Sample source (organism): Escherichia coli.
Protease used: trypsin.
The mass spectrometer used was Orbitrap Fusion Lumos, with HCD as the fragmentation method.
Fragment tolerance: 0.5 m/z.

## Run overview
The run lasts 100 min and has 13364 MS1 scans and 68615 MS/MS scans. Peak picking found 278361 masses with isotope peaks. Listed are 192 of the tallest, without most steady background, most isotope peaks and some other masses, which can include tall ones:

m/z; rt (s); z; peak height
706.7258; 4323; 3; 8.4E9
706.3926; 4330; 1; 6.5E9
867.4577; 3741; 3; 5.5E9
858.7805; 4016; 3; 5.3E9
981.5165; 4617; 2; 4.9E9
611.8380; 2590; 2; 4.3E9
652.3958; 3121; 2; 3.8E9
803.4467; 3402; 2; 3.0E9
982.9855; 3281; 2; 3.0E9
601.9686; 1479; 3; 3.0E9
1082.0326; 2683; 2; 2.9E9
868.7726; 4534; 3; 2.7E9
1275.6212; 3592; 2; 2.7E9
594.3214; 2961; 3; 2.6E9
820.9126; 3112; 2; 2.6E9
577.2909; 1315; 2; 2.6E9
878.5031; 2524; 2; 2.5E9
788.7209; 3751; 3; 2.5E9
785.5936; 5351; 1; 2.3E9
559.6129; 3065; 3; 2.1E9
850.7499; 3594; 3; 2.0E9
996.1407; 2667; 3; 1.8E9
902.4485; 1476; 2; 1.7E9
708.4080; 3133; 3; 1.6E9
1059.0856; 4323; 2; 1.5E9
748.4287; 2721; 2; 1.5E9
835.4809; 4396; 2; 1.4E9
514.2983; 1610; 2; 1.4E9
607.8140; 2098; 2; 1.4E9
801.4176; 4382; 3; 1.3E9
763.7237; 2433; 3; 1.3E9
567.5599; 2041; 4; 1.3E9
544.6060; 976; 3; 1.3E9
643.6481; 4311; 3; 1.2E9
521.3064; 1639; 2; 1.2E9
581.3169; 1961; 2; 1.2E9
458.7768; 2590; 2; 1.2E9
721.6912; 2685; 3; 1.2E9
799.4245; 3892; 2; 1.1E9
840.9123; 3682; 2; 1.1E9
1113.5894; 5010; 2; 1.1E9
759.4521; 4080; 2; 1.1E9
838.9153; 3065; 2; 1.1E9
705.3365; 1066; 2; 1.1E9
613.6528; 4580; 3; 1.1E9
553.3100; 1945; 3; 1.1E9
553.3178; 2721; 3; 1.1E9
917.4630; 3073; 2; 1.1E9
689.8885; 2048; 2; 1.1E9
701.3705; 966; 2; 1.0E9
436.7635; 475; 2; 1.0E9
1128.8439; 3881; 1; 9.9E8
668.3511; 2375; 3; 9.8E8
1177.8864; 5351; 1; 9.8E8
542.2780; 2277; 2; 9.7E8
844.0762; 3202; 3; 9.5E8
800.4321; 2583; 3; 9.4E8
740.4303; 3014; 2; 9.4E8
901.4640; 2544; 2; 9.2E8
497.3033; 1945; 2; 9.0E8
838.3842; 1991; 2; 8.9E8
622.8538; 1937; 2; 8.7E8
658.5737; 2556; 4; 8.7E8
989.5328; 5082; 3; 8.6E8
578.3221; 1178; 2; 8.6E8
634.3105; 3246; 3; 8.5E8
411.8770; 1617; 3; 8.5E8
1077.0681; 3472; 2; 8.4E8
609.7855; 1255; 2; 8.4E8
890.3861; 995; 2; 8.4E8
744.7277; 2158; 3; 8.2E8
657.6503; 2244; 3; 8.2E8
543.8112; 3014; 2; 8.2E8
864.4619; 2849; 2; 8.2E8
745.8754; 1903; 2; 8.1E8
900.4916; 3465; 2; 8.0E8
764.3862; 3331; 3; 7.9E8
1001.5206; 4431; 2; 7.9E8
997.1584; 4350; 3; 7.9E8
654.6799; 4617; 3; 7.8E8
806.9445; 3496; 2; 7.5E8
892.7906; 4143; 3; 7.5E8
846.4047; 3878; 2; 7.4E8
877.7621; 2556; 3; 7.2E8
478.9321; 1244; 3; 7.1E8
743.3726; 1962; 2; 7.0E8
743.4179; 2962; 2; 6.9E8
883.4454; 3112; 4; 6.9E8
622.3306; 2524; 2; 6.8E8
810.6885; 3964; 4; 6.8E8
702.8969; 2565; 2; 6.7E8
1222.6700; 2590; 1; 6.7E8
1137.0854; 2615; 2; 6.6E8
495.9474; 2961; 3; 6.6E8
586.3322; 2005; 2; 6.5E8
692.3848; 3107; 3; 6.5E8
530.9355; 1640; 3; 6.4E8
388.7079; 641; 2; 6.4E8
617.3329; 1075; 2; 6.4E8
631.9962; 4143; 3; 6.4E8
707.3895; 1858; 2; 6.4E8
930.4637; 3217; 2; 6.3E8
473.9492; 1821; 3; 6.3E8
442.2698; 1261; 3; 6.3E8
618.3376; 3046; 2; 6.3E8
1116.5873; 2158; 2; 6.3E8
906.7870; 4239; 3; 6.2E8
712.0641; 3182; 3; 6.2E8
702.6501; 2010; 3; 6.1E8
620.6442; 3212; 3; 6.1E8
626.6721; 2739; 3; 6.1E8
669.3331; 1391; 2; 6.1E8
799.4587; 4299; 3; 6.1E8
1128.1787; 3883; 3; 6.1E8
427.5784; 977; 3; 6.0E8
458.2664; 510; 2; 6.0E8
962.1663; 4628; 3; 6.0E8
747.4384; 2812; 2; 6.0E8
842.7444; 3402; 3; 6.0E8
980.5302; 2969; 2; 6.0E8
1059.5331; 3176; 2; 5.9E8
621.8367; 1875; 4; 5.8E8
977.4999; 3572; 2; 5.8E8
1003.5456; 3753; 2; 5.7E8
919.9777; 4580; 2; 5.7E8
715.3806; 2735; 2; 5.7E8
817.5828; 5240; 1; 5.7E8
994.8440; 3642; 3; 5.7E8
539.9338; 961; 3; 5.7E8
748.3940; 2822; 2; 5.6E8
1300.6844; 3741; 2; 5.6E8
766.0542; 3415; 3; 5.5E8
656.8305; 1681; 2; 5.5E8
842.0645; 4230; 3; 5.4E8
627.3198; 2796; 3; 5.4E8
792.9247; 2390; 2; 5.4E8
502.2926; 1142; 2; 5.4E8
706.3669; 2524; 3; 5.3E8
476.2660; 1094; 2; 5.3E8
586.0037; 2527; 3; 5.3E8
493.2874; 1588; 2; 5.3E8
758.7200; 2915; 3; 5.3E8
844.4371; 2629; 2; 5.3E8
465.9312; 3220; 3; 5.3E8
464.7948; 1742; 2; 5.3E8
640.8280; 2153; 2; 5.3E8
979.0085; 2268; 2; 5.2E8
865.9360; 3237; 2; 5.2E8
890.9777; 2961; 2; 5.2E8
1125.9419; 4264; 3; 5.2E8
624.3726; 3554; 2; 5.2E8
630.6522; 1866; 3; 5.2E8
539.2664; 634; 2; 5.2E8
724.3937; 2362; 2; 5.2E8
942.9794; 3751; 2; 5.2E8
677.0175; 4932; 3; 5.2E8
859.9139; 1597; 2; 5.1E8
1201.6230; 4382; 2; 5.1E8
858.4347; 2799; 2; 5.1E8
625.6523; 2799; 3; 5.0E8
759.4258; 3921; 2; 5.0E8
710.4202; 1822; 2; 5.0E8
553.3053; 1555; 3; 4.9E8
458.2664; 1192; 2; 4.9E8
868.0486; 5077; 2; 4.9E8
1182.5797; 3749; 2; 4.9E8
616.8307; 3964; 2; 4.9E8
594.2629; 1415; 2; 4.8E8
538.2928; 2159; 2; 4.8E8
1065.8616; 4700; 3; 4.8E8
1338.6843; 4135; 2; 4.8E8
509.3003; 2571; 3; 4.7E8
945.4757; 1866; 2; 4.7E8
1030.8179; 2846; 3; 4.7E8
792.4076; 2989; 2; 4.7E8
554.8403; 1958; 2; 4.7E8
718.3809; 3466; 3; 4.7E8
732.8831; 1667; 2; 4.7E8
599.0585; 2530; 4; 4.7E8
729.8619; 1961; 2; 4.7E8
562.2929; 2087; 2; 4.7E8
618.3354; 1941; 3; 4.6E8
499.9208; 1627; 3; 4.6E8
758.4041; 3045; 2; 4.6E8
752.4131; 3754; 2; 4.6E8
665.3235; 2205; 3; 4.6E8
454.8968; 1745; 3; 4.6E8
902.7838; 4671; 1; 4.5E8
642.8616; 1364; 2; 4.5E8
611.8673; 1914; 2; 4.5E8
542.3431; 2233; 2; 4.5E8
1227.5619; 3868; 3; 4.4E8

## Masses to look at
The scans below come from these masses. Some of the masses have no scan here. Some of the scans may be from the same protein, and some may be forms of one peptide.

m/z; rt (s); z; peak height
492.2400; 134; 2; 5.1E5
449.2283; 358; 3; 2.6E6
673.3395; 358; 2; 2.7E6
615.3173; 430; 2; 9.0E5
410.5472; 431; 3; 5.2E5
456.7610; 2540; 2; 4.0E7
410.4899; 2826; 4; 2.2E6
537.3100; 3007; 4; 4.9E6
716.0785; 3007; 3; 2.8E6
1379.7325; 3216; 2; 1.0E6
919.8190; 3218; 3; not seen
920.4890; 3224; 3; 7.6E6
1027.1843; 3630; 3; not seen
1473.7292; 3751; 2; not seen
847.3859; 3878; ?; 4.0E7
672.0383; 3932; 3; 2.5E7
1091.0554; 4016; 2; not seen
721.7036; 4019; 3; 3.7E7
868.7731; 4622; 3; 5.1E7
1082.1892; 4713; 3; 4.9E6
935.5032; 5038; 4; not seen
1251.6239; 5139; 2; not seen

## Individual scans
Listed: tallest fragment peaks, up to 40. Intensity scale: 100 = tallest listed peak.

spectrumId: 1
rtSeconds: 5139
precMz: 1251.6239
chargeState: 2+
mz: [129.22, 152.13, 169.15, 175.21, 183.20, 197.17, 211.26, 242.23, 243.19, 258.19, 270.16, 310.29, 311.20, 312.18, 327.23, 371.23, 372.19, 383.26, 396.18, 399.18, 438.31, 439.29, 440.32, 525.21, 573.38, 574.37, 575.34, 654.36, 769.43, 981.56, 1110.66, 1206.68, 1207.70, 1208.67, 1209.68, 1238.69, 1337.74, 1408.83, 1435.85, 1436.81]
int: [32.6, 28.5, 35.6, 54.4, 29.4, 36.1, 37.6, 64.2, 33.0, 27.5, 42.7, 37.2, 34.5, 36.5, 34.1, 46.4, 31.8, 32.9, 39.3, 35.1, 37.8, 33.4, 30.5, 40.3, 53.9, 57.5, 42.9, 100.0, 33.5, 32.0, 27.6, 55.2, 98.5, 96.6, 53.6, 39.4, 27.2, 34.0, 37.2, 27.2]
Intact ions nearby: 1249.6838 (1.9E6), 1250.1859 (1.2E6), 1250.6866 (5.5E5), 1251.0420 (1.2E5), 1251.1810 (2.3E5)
Rank 1: SGPGDEFYLQAVQELVDSALAHR
Probability correct: 0.90
Source protein: Protein YeeZ (yeeZ, P0AD13)
Fragment annotation: 175.21 -> y1 +R; 312.18 -> y2 +H; 383.26 -> y3 +A; 654.36 -> y6 +SAL; 769.43 -> y7 +D; 981.56 -> y9 +LV; 1110.66 -> y10 +E; 1238.69 -> y11 +Q; 1337.74 -> y12 +V; 1408.83 -> y13 +A; 242.23 -> b3 +SGP; 183.20 -> y3-H2O^2+; 396.18 -> b5-H2O; 525.21 -> b6-H2O

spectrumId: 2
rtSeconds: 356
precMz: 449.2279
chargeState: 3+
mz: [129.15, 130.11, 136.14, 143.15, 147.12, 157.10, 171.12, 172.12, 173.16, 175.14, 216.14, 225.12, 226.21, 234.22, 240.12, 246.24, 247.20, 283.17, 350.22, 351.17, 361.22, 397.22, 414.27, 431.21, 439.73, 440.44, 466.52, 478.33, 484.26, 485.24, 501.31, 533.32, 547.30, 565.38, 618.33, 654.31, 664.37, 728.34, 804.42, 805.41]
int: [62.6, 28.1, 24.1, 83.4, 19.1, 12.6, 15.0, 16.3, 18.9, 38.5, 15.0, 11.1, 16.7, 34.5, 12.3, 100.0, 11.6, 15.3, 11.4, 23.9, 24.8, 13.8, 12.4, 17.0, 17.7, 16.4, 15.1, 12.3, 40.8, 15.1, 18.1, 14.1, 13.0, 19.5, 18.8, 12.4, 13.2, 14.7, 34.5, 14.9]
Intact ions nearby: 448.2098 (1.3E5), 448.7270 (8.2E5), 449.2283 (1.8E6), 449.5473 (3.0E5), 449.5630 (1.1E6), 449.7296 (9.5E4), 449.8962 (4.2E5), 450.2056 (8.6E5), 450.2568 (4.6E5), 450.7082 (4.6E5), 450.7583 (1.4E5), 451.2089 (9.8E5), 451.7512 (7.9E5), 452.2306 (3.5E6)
Rank 1: GLNEKGEAVSDAR
Probability correct: 0.99
Source protein: Altronate oxidoreductase (uxaB, P0A6L8)
Fragment annotation: 175.14 -> y1 +R; 246.24 -> y2 +A; 361.22 -> y3 +D; 547.30 -> y5 +VS; 618.33 -> y6 +A; 804.42 -> y8 +GE; 171.12 -> b2 +GL; 414.27 -> b4 +NE; 728.34 -> b7 +KGE; 157.10 -> y1-H2O; 431.21 -> y4-NH3; 397.22 -> b4-NH3; 484.26 -> b10-H2O^2+; 143.15 -> a2; 805.41 -> y8 13C

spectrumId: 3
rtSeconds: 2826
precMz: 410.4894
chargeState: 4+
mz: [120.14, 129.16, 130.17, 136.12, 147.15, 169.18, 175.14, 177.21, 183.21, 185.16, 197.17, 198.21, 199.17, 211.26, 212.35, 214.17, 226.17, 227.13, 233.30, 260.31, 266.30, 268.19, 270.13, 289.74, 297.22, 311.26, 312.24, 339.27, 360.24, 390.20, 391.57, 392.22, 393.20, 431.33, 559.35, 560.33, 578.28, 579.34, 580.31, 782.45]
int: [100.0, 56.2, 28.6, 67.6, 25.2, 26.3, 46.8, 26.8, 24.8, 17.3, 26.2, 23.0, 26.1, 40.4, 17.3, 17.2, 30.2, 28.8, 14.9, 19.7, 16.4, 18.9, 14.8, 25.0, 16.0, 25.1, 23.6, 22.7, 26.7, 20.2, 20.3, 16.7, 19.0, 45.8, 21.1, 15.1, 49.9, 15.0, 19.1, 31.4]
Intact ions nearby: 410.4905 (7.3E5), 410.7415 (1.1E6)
Rank 1: IKLPEYLGFFAGKR
Probability correct: 0.90
Source protein: PTS system glucose-specific EIICB component (ptsG, P69788)
Fragment annotation: 175.14 -> y1 +R; 360.24 -> y3 +GK; 431.33 -> y4 +A; 578.28 -> y5 +F; 289.74 -> y5^2+; 782.45 -> y7 +GF; 214.17 -> a2; 120.14 -> immonium F; 136.12 -> immonium Y; 579.34 -> y5 13C

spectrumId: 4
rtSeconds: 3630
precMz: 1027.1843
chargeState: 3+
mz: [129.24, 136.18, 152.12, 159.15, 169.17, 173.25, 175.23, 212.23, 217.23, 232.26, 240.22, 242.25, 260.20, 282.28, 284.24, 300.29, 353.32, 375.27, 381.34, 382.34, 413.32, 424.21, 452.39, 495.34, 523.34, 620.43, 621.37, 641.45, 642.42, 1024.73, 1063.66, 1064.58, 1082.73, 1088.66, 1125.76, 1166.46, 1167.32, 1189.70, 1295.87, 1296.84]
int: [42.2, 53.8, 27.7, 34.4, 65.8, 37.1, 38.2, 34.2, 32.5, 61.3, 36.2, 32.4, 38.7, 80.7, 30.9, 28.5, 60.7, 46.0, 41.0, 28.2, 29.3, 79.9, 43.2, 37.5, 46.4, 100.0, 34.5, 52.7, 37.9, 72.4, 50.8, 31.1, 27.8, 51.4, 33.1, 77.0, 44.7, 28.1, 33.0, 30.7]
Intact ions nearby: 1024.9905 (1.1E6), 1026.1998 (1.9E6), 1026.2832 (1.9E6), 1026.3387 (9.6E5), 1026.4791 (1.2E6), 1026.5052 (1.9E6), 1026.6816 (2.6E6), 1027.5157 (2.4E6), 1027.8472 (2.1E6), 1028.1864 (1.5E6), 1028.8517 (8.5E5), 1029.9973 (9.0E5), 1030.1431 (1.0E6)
Rank 1: ATGTSEMAPALVAAFGGKENITNLDAC(cam)ITR
Probability correct: 0.60
Could also be: something else (0.40)
Source protein: PTS system glucose-specific EIICB component (ptsG, P69788), if the peptide is right
Fragment annotation: 175.23 -> y1 +R; 620.43 -> y5; 1063.66 -> y9; 1166.46 -> y22^2+; 173.25 -> b2 +AT; 212.23 -> b3-H2O; 621.37 -> y5 13C; 1064.58 -> y9 13C

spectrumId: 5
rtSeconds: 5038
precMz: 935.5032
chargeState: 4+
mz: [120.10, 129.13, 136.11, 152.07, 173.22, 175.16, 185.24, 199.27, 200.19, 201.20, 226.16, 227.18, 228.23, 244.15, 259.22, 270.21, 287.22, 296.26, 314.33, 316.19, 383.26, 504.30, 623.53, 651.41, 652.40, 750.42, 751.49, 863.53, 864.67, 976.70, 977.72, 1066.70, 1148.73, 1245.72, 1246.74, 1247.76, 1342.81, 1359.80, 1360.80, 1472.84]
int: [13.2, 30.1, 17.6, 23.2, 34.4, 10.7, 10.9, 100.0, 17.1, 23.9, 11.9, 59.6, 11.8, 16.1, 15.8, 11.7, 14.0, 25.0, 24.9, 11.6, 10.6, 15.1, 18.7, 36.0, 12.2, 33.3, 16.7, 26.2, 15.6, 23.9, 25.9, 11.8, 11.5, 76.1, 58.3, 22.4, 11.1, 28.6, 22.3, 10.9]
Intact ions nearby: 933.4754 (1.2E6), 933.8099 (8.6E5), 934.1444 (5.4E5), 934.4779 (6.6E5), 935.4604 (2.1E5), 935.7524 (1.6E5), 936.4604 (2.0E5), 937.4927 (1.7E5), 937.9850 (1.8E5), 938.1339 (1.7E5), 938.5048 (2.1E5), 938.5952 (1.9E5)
Rank 1: LLSLDGPTGALTHGTFTDLLDKLNPGDLLVFNNTR
Probability correct: 0.90
Source protein: S-adenosylmethionine:tRNA ribosyltransferase-isomerase (queA, P0A7G0)
Fragment annotation: 175.16 -> y1 +R; 504.30 -> y4 +NNT; 651.41 -> y5 +F; 750.42 -> y6 +V; 863.53 -> y7 +L; 976.70 -> y8 +L; 1148.73 -> y10 +GD; 1245.72 -> y11 +P; 623.53 -> y11^2+; 1359.80 -> y12 +N; 1472.84 -> y13 +L; 1066.70 -> y30^3+; 227.18 -> b2 +LL; 314.33 -> b3 +S; 259.22 -> y2-NH3; 296.26 -> b3-H2O; 199.27 -> a2; 120.10 -> immonium F; 652.40 -> y5 13C; 751.49 -> y6 13C; 864.67 -> y7 13C; 1246.74 -> y11 13C; 1360.80 -> y12 13C

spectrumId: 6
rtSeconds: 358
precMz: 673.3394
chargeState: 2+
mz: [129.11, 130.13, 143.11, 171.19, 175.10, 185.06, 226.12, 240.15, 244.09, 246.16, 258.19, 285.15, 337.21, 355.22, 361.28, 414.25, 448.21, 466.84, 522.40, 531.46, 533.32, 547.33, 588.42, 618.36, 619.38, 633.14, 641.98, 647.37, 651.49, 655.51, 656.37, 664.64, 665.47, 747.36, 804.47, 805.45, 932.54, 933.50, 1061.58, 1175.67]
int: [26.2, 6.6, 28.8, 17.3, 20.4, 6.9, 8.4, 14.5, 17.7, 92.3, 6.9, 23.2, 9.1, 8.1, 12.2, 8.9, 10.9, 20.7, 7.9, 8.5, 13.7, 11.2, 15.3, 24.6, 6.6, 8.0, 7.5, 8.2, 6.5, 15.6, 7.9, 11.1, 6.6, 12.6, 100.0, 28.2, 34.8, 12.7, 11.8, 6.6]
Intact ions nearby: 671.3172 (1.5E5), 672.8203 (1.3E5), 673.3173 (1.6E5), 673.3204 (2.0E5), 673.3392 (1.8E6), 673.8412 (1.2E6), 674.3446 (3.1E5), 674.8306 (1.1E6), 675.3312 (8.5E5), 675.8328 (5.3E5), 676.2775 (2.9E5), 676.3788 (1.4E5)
Same neutral mass as scan 2, at another charge and at about the same time. The peaks in common include that scan's b2, b4, y1, y2, y3, y5, y6 and y8.
Rank 1: GLNEKGEAVSDAR
Probability correct: 0.99
Source protein: Altronate oxidoreductase (uxaB, P0A6L8)
Fragment annotation: 175.10 -> y1 +R; 246.16 -> y2 +A; 361.28 -> y3 +D; 448.21 -> y4 +S; 547.33 -> y5 +V; 618.36 -> y6 +A; 747.36 -> y7 +E; 804.47 -> y8 +G; 932.54 -> y9 +K; 466.84 -> y9^2+; 1061.58 -> y10 +E; 531.46 -> y10^2+; 1175.67 -> y11 +N; 588.42 -> y11^2+; 171.19 -> b2 +GL; 285.15 -> b3 +N; 414.25 -> b4 +E; 522.40 -> y10-H2O^2+; 143.11 -> a2; 664.64 -> precursor-H2O^2+; 619.38 -> y6 13C; 805.45 -> y8 13C; 933.50 -> y9 13C

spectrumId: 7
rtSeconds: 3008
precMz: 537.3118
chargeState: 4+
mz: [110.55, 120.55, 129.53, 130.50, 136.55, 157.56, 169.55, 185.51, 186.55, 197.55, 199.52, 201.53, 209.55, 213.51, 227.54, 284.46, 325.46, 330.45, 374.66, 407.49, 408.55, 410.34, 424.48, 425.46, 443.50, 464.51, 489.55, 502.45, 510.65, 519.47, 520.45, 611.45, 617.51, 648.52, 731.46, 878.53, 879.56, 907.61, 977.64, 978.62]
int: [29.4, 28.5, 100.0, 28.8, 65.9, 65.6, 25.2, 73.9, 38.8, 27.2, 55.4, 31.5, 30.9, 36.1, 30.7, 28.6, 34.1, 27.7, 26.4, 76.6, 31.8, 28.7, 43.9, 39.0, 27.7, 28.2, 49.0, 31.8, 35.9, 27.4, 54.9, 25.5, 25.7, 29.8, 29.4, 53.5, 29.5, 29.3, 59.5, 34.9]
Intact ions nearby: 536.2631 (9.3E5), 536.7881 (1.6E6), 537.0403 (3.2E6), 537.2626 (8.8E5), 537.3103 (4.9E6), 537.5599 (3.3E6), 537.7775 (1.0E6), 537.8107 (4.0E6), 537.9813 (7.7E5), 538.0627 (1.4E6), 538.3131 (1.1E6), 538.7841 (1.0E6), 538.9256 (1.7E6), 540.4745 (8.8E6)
Rank 1: LDKYPLNVLIVDDIKPYK
Probability correct: 0.90
Source protein: Altronate oxidoreductase (uxaB, P0A6L8)
Fragment annotation: 407.49 -> y3 +PYK; 648.52 -> y5 +IK; 878.53 -> y7 +DD; 977.64 -> y8 +V; 489.55 -> y8^2+; 520.45 -> b4; 617.51 -> b5 +P; 879.56 -> y7 13C; 978.62 -> y8 13C

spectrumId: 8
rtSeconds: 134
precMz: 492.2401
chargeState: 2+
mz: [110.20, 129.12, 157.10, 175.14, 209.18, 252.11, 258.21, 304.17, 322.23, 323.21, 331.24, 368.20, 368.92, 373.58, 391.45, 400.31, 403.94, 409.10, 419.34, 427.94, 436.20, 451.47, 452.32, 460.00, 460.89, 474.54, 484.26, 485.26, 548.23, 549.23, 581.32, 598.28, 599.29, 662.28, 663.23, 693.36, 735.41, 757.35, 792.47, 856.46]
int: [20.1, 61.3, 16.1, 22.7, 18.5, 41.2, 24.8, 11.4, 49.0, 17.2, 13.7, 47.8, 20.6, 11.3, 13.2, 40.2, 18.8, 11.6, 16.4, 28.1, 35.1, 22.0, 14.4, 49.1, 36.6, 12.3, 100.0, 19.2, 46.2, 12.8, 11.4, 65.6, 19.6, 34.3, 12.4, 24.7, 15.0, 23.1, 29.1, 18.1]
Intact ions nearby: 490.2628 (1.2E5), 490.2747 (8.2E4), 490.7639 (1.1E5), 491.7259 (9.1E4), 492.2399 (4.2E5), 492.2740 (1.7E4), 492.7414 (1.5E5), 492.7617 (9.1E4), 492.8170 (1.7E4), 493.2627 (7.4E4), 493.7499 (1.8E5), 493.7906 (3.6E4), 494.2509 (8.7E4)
Rank 1: LAHNPEM(ox)R
Probability correct: 0.99
Source protein: Altronate oxidoreductase (uxaB, P0A6L8)
Fragment annotation: 175.14 -> y1 +R; 548.23 -> y4 +PEM(ox); 662.28 -> y5 +N; 400.31 -> y6^2+ +H; 436.20 -> b4; 157.10 -> a2 or y1-H2O; 304.17 -> b3-H2O or y2-H2O; 322.23 -> b3 or y2; 110.20 -> immonium H; 549.23 -> y4 13C; 663.23 -> y5 13C

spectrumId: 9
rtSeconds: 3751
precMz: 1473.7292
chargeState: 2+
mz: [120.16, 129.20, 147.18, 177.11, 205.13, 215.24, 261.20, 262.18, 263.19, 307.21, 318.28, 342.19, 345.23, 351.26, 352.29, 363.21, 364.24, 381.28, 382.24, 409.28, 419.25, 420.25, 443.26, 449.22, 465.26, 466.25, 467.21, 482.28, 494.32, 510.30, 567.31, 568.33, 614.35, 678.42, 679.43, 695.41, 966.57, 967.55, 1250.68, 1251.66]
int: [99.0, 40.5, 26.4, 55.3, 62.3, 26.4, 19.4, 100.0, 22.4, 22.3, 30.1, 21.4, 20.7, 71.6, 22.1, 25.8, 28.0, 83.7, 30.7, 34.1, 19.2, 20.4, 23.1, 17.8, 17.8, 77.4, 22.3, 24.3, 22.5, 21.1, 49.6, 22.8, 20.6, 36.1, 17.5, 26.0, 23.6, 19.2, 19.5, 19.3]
Rank 1: GFGFITPEDGSKDVFVHFSAIQTN(deam)GFK
Probability correct: 0.85
Could also be: something else (0.15)
Source protein: Cold shock-like protein CspE (cspE, P0A974)
Fragment annotation: 147.18 -> y1 +K; 351.26 -> y3 +GF; 466.25 -> y4 +N(deam); 567.31 -> y5 +T; 695.41 -> y6 +Q; 966.57 -> y9 +SAI; 1250.68 -> y11 +HF; 205.13 -> b2 +GF; 262.18 -> b3 +G; 409.28 -> b4 +F; 129.20 -> y1-H2O; 449.22 -> y4-NH3; 177.11 -> a2; 381.28 -> a4; 494.32 -> a5; 120.16 -> immonium F; 352.29 -> y3 13C; 467.21 -> y4 13C; 568.33 -> y5 13C; 1251.66 -> y11 13C

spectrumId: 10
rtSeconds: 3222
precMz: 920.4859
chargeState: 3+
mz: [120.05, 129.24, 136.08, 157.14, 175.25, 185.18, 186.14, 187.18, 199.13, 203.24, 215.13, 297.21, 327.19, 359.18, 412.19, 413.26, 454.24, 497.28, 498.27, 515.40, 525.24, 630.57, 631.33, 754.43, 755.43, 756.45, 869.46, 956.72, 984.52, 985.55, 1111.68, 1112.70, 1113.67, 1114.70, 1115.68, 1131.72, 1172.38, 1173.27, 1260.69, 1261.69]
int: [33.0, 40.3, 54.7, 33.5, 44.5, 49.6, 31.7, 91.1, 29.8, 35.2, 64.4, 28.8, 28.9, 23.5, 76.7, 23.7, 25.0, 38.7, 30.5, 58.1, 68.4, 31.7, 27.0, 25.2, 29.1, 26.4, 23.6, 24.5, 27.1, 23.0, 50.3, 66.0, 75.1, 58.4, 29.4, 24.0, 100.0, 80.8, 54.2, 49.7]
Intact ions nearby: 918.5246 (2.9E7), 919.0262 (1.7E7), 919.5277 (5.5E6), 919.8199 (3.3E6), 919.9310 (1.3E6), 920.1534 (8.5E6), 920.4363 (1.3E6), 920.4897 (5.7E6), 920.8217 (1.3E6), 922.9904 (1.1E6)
Rank 1: TLAEGQRVEFEITN(deam)GAKGPSAANVIAL at M+2
Probability correct: 0.65
Could also be: TLAEGQRVEFEITNGAKGPSAAN(deam)VIAL at M+2 (0.25)
Source protein: Cold shock-like protein CspE (cspE, P0A974)
Fragment annotation (best match): 203.24 -> y2 +AL; 1111.68 -> y12; 215.13 -> b2 +TL; 984.52 -> b9; 1131.72 -> b10 +F; 1260.69 -> b11 +E; 185.18 -> y2-H2O; 454.24 -> b5-H2O; 1113.67 -> b10-H2O; 187.18 -> a2; 1172.38 -> y23^2+ or b23^2+; 120.05 -> immonium F; 1114.70 -> b10-H2O 13C; 1261.69 -> b11 13C

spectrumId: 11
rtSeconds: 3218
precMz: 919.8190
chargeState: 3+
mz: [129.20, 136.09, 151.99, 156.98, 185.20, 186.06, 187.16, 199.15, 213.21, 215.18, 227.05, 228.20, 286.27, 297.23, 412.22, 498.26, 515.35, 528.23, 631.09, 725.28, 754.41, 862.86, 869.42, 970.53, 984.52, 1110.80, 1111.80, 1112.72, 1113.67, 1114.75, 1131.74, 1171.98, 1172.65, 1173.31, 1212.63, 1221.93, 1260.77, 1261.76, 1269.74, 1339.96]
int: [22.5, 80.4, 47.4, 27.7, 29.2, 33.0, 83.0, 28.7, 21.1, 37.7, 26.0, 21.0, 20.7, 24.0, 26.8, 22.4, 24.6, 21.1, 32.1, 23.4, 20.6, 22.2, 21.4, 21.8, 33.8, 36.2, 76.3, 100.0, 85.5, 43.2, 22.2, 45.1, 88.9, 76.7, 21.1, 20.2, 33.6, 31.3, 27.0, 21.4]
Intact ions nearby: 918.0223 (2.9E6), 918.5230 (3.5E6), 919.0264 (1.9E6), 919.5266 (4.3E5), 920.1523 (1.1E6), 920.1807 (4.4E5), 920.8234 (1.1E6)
Rank 1: TLAEGQRVEFEITN(deam)GAKGPSAANVIAL
Probability correct: 0.70
Could also be: TLAEGQRVEFEITNGAKGPSAAN(deam)VIAL (0.15); something else (0.15)
The peaks do not settle the modification site.
Source protein: Cold shock-like protein CspE (cspE, P0A974)
Fragment annotation (best match): 1111.80 -> y12; 215.18 -> b2 +TL; 286.27 -> b3 +A; 984.52 -> b9; 1131.74 -> b10 +F; 1260.77 -> b11 +E; 631.09 -> b11^2+; 1221.93 -> b24^2+; 185.20 -> y2-H2O; 1212.63 -> b24-H2O^2+; 187.16 -> a2; 1171.98 -> b23^2+ or y23^2+; 1261.76 -> b11 13C

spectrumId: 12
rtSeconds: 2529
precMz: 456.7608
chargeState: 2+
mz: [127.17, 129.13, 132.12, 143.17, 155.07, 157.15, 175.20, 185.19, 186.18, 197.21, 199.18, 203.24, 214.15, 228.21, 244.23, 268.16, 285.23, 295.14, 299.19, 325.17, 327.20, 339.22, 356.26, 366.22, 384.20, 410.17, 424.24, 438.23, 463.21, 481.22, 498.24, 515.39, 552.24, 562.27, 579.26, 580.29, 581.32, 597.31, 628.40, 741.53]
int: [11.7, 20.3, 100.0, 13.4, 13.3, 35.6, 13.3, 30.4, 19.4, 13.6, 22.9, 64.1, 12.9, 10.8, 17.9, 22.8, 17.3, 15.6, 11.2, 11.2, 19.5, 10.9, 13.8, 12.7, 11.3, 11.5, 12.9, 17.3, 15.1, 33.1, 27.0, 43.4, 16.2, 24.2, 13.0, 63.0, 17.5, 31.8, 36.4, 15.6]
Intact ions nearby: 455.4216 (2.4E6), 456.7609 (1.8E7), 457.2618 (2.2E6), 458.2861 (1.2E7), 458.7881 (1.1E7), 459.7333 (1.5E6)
Rank 1: GPSAANVIAL
Probability correct: 0.99
Source protein: Cold shock-like protein CspE (cspE, P0A974)
Fragment annotation: 132.12 -> y1 +L; 203.24 -> y2 +A; 155.07 -> b2 +GP; 384.20 -> b5 +SAA; 498.24 -> b6 +N; 597.31 -> b7 +V; 185.19 -> y2-H2O; 295.14 -> b4-H2O; 366.22 -> b5-H2O; 481.22 -> b6-NH3; 579.26 -> b7-H2O; 580.29 -> b7-NH3; 127.17 -> a2; 214.15 -> a3; 285.23 -> a4; 581.32 -> b7-NH3 13C

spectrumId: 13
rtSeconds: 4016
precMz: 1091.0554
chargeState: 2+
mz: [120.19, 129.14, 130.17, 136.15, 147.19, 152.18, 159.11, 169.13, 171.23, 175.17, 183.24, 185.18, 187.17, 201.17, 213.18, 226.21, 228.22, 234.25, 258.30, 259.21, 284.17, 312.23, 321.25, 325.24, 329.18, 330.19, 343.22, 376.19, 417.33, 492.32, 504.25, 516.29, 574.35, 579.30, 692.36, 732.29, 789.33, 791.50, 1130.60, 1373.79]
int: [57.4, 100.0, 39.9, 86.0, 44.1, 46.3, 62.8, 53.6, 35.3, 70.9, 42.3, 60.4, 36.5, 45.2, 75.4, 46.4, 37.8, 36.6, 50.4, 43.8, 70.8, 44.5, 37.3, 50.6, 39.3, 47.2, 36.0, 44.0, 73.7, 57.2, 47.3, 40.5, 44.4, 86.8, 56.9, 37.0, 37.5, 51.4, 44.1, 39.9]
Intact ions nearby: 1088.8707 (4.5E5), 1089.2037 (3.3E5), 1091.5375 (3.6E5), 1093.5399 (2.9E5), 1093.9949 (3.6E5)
Rank 1: DGTSFSHGLIDFIVLSGNSSK
Probability correct: 0.90
Source protein: PTS system glucose-specific EIICB component (ptsG, P69788)
Fragment annotation: 147.19 -> y1 +K; 234.25 -> y2 +S; 321.25 -> y3 +S; 492.32 -> y5 +GN; 579.30 -> y6 +S; 692.36 -> y7 +L; 791.50 -> y8 +V; 732.29 -> b7; 789.33 -> b8 +G; 1130.60 -> b11 +LID; 129.14 -> y1-H2O; 343.22 -> b4-H2O; 120.19 -> immonium F

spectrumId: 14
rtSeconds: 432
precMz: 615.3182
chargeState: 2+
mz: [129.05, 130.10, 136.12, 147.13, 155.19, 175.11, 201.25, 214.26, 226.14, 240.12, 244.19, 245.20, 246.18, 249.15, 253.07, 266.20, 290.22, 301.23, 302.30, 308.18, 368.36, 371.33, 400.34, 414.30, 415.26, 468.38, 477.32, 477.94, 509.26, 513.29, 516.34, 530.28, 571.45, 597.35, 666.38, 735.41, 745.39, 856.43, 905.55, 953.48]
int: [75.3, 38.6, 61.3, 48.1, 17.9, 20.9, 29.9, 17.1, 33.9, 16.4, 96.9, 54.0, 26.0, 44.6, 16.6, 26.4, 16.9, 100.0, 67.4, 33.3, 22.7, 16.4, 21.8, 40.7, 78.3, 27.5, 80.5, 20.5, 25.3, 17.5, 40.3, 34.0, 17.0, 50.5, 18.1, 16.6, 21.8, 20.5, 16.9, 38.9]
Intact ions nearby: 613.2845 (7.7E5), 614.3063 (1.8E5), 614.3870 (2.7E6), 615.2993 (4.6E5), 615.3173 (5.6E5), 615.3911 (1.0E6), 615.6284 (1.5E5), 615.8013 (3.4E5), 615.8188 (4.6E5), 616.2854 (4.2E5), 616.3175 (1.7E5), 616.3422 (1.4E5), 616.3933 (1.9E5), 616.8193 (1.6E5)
Rank 1: AVHQQFGDTVK
Probability correct: 0.90
Source protein: TDP-N-acetylfucosamine:lipid II N-acetylfucosaminyltransferase (wecF, Q8XAQ8)
Fragment annotation: 147.13 -> y1 +K; 666.38 -> y6; 530.28 -> y9^2+ +HQQ; 308.18 -> b3 +AVH; 129.05 -> y1-H2O; 290.22 -> b3-H2O

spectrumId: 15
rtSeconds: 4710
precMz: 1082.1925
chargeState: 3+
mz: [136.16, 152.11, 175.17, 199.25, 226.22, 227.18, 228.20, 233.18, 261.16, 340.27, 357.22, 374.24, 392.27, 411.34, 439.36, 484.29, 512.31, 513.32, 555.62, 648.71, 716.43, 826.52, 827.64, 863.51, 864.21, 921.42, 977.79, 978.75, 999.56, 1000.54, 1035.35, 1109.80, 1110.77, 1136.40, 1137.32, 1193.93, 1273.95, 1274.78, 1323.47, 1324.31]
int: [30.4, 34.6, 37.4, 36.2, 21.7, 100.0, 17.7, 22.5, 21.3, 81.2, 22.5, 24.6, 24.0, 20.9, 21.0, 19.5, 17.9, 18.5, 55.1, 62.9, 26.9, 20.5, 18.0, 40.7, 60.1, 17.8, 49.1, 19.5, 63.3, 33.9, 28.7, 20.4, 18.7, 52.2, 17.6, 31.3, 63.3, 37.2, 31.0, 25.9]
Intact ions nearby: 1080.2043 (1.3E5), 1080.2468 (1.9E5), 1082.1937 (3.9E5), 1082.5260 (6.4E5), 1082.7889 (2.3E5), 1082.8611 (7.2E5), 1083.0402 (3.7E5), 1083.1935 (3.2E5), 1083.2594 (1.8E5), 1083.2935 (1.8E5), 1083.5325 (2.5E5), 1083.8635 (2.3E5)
Rank 1: MEPELVC(cam)DSDDLDALMDADALVITLPARR
Probability correct: 0.99
Source protein: Protein YeeZ (yeeZ, P0AD13)
Fragment annotation: 175.17 -> y1 +R; 357.22 -> y6^2+; 826.52 -> y7 +I; 1109.80 -> y10 +ALV; 555.62 -> y10^2+; 648.71 -> y12^2+ +AD; 863.51 -> y16^2+; 921.42 -> y17^2+ +D; 977.79 -> y18^2+ +L; 1035.35 -> y19^2+ +D; 1136.40 -> y21^2+ +SD; 1193.93 -> y22^2+ +D; 1273.95 -> y23^2+ +C(cam); 1323.47 -> y24^2+ +V; 261.16 -> b2 +ME; 233.18 -> a2

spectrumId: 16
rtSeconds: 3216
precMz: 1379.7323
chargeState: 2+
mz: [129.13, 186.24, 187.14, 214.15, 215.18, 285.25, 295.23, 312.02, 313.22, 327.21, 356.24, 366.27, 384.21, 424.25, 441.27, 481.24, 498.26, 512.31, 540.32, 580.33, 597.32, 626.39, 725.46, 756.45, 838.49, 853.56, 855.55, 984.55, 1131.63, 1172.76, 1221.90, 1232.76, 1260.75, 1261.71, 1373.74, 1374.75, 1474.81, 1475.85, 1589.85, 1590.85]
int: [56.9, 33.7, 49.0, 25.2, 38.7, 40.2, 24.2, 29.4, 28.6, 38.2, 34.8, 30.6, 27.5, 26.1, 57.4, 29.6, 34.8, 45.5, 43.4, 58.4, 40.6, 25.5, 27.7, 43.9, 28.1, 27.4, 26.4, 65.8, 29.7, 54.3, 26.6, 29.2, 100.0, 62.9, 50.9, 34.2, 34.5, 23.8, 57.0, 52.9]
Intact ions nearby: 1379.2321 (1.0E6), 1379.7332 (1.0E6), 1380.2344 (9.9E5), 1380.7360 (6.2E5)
Rank 1: TLAEGQRVEFEITN(deam)GAKGPSAANVIAL at M+1
Probability correct: 0.85
Could also be: something else (0.15)
Source protein: Cold shock-like protein CspE (cspE, P0A974)
Fragment annotation: 215.18 -> b2 +TL; 756.45 -> b7; 984.55 -> b9 +VE; 1131.63 -> b10 +F; 1260.75 -> b11 +E; 1373.74 -> b12 +I; 1474.81 -> b13 +T; 1589.85 -> b14 +N(deam); 1221.90 -> b24^2+; 512.31 -> y5-NH3; 187.14 -> a2; 1232.76 -> a11; 838.49 -> b8-NH3 or y9-NH3; 855.55 -> y9 or b8; 1261.71 -> b11 13C; 1374.75 -> b12 13C; 1475.85 -> b13 13C; 1590.85 -> b14 13C

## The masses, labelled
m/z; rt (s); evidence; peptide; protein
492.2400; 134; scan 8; LAHNPEM(ox)R; uxaB
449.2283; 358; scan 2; GLNEKGEAVSDAR; uxaB
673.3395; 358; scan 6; GLNEKGEAVSDAR; uxaB
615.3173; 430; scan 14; AVHQQFGDTVK; wecF
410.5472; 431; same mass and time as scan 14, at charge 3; AVHQQFGDTVK; wecF
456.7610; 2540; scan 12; GPSAANVIAL; cspE
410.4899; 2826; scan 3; IKLPEYLGFFAGKR; ptsG
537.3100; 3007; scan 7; LDKYPLNVLIVDDIKPYK; uxaB
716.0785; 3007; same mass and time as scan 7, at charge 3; LDKYPLNVLIVDDIKPYK; uxaB
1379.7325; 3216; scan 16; TLAEGQRVEFEITN(deam)GAKGPSAANVIAL at M+1; cspE
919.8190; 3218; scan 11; TLAEGQRVEFEITN(deam)GAKGPSAANVIAL (site uncertain); cspE
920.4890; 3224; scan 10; TLAEGQRVEFEITN(deam)GAKGPSAANVIAL at M+2 (uncertain); cspE
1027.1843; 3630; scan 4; ATGTSEMAPALVAAFGGKENITNLDAC(cam)ITR (uncertain); ptsG, if the peptide is right
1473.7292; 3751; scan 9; GFGFITPEDGSKDVFVHFSAIQTN(deam)GFK; cspE
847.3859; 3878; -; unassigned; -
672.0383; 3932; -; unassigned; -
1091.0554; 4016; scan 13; DGTSFSHGLIDFIVLSGNSSK; ptsG
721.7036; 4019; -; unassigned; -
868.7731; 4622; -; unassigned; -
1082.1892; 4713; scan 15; MEPELVC(cam)DSDDLDALMDADALVITLPARR; yeeZ
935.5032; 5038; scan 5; LLSLDGPTGALTHGTFTDLLDKLNPGDLLVFNNTR; queA
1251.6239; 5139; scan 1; SGPGDEFYLQAVQELVDSALAHR; yeeZ

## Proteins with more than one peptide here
- Scans 1 and 15: 2 peptides of Protein YeeZ (yeeZ, P0AD13). These scans cover residues 52-103 of its 274 residues.
- Scans 2, 6, 7 and 8: 3 peptides of Altronate oxidoreductase (uxaB, P0A6L8). These scans cover residues 75-87, 108-115 and 261-278 of its 483 residues.
- Scans 3 and 13: 2 peptides of PTS system glucose-specific EIICB component (ptsG, P69788). These scans cover residues 138-151 and 333-353 of its 477 residues. Scan 4 may belong here too.
- Scans 9, 10, 11, 12 and 16: 3 peptides of Cold shock-like protein CspE (cspE, P0A974). These scans cover residues 16-69 of its 69 residues.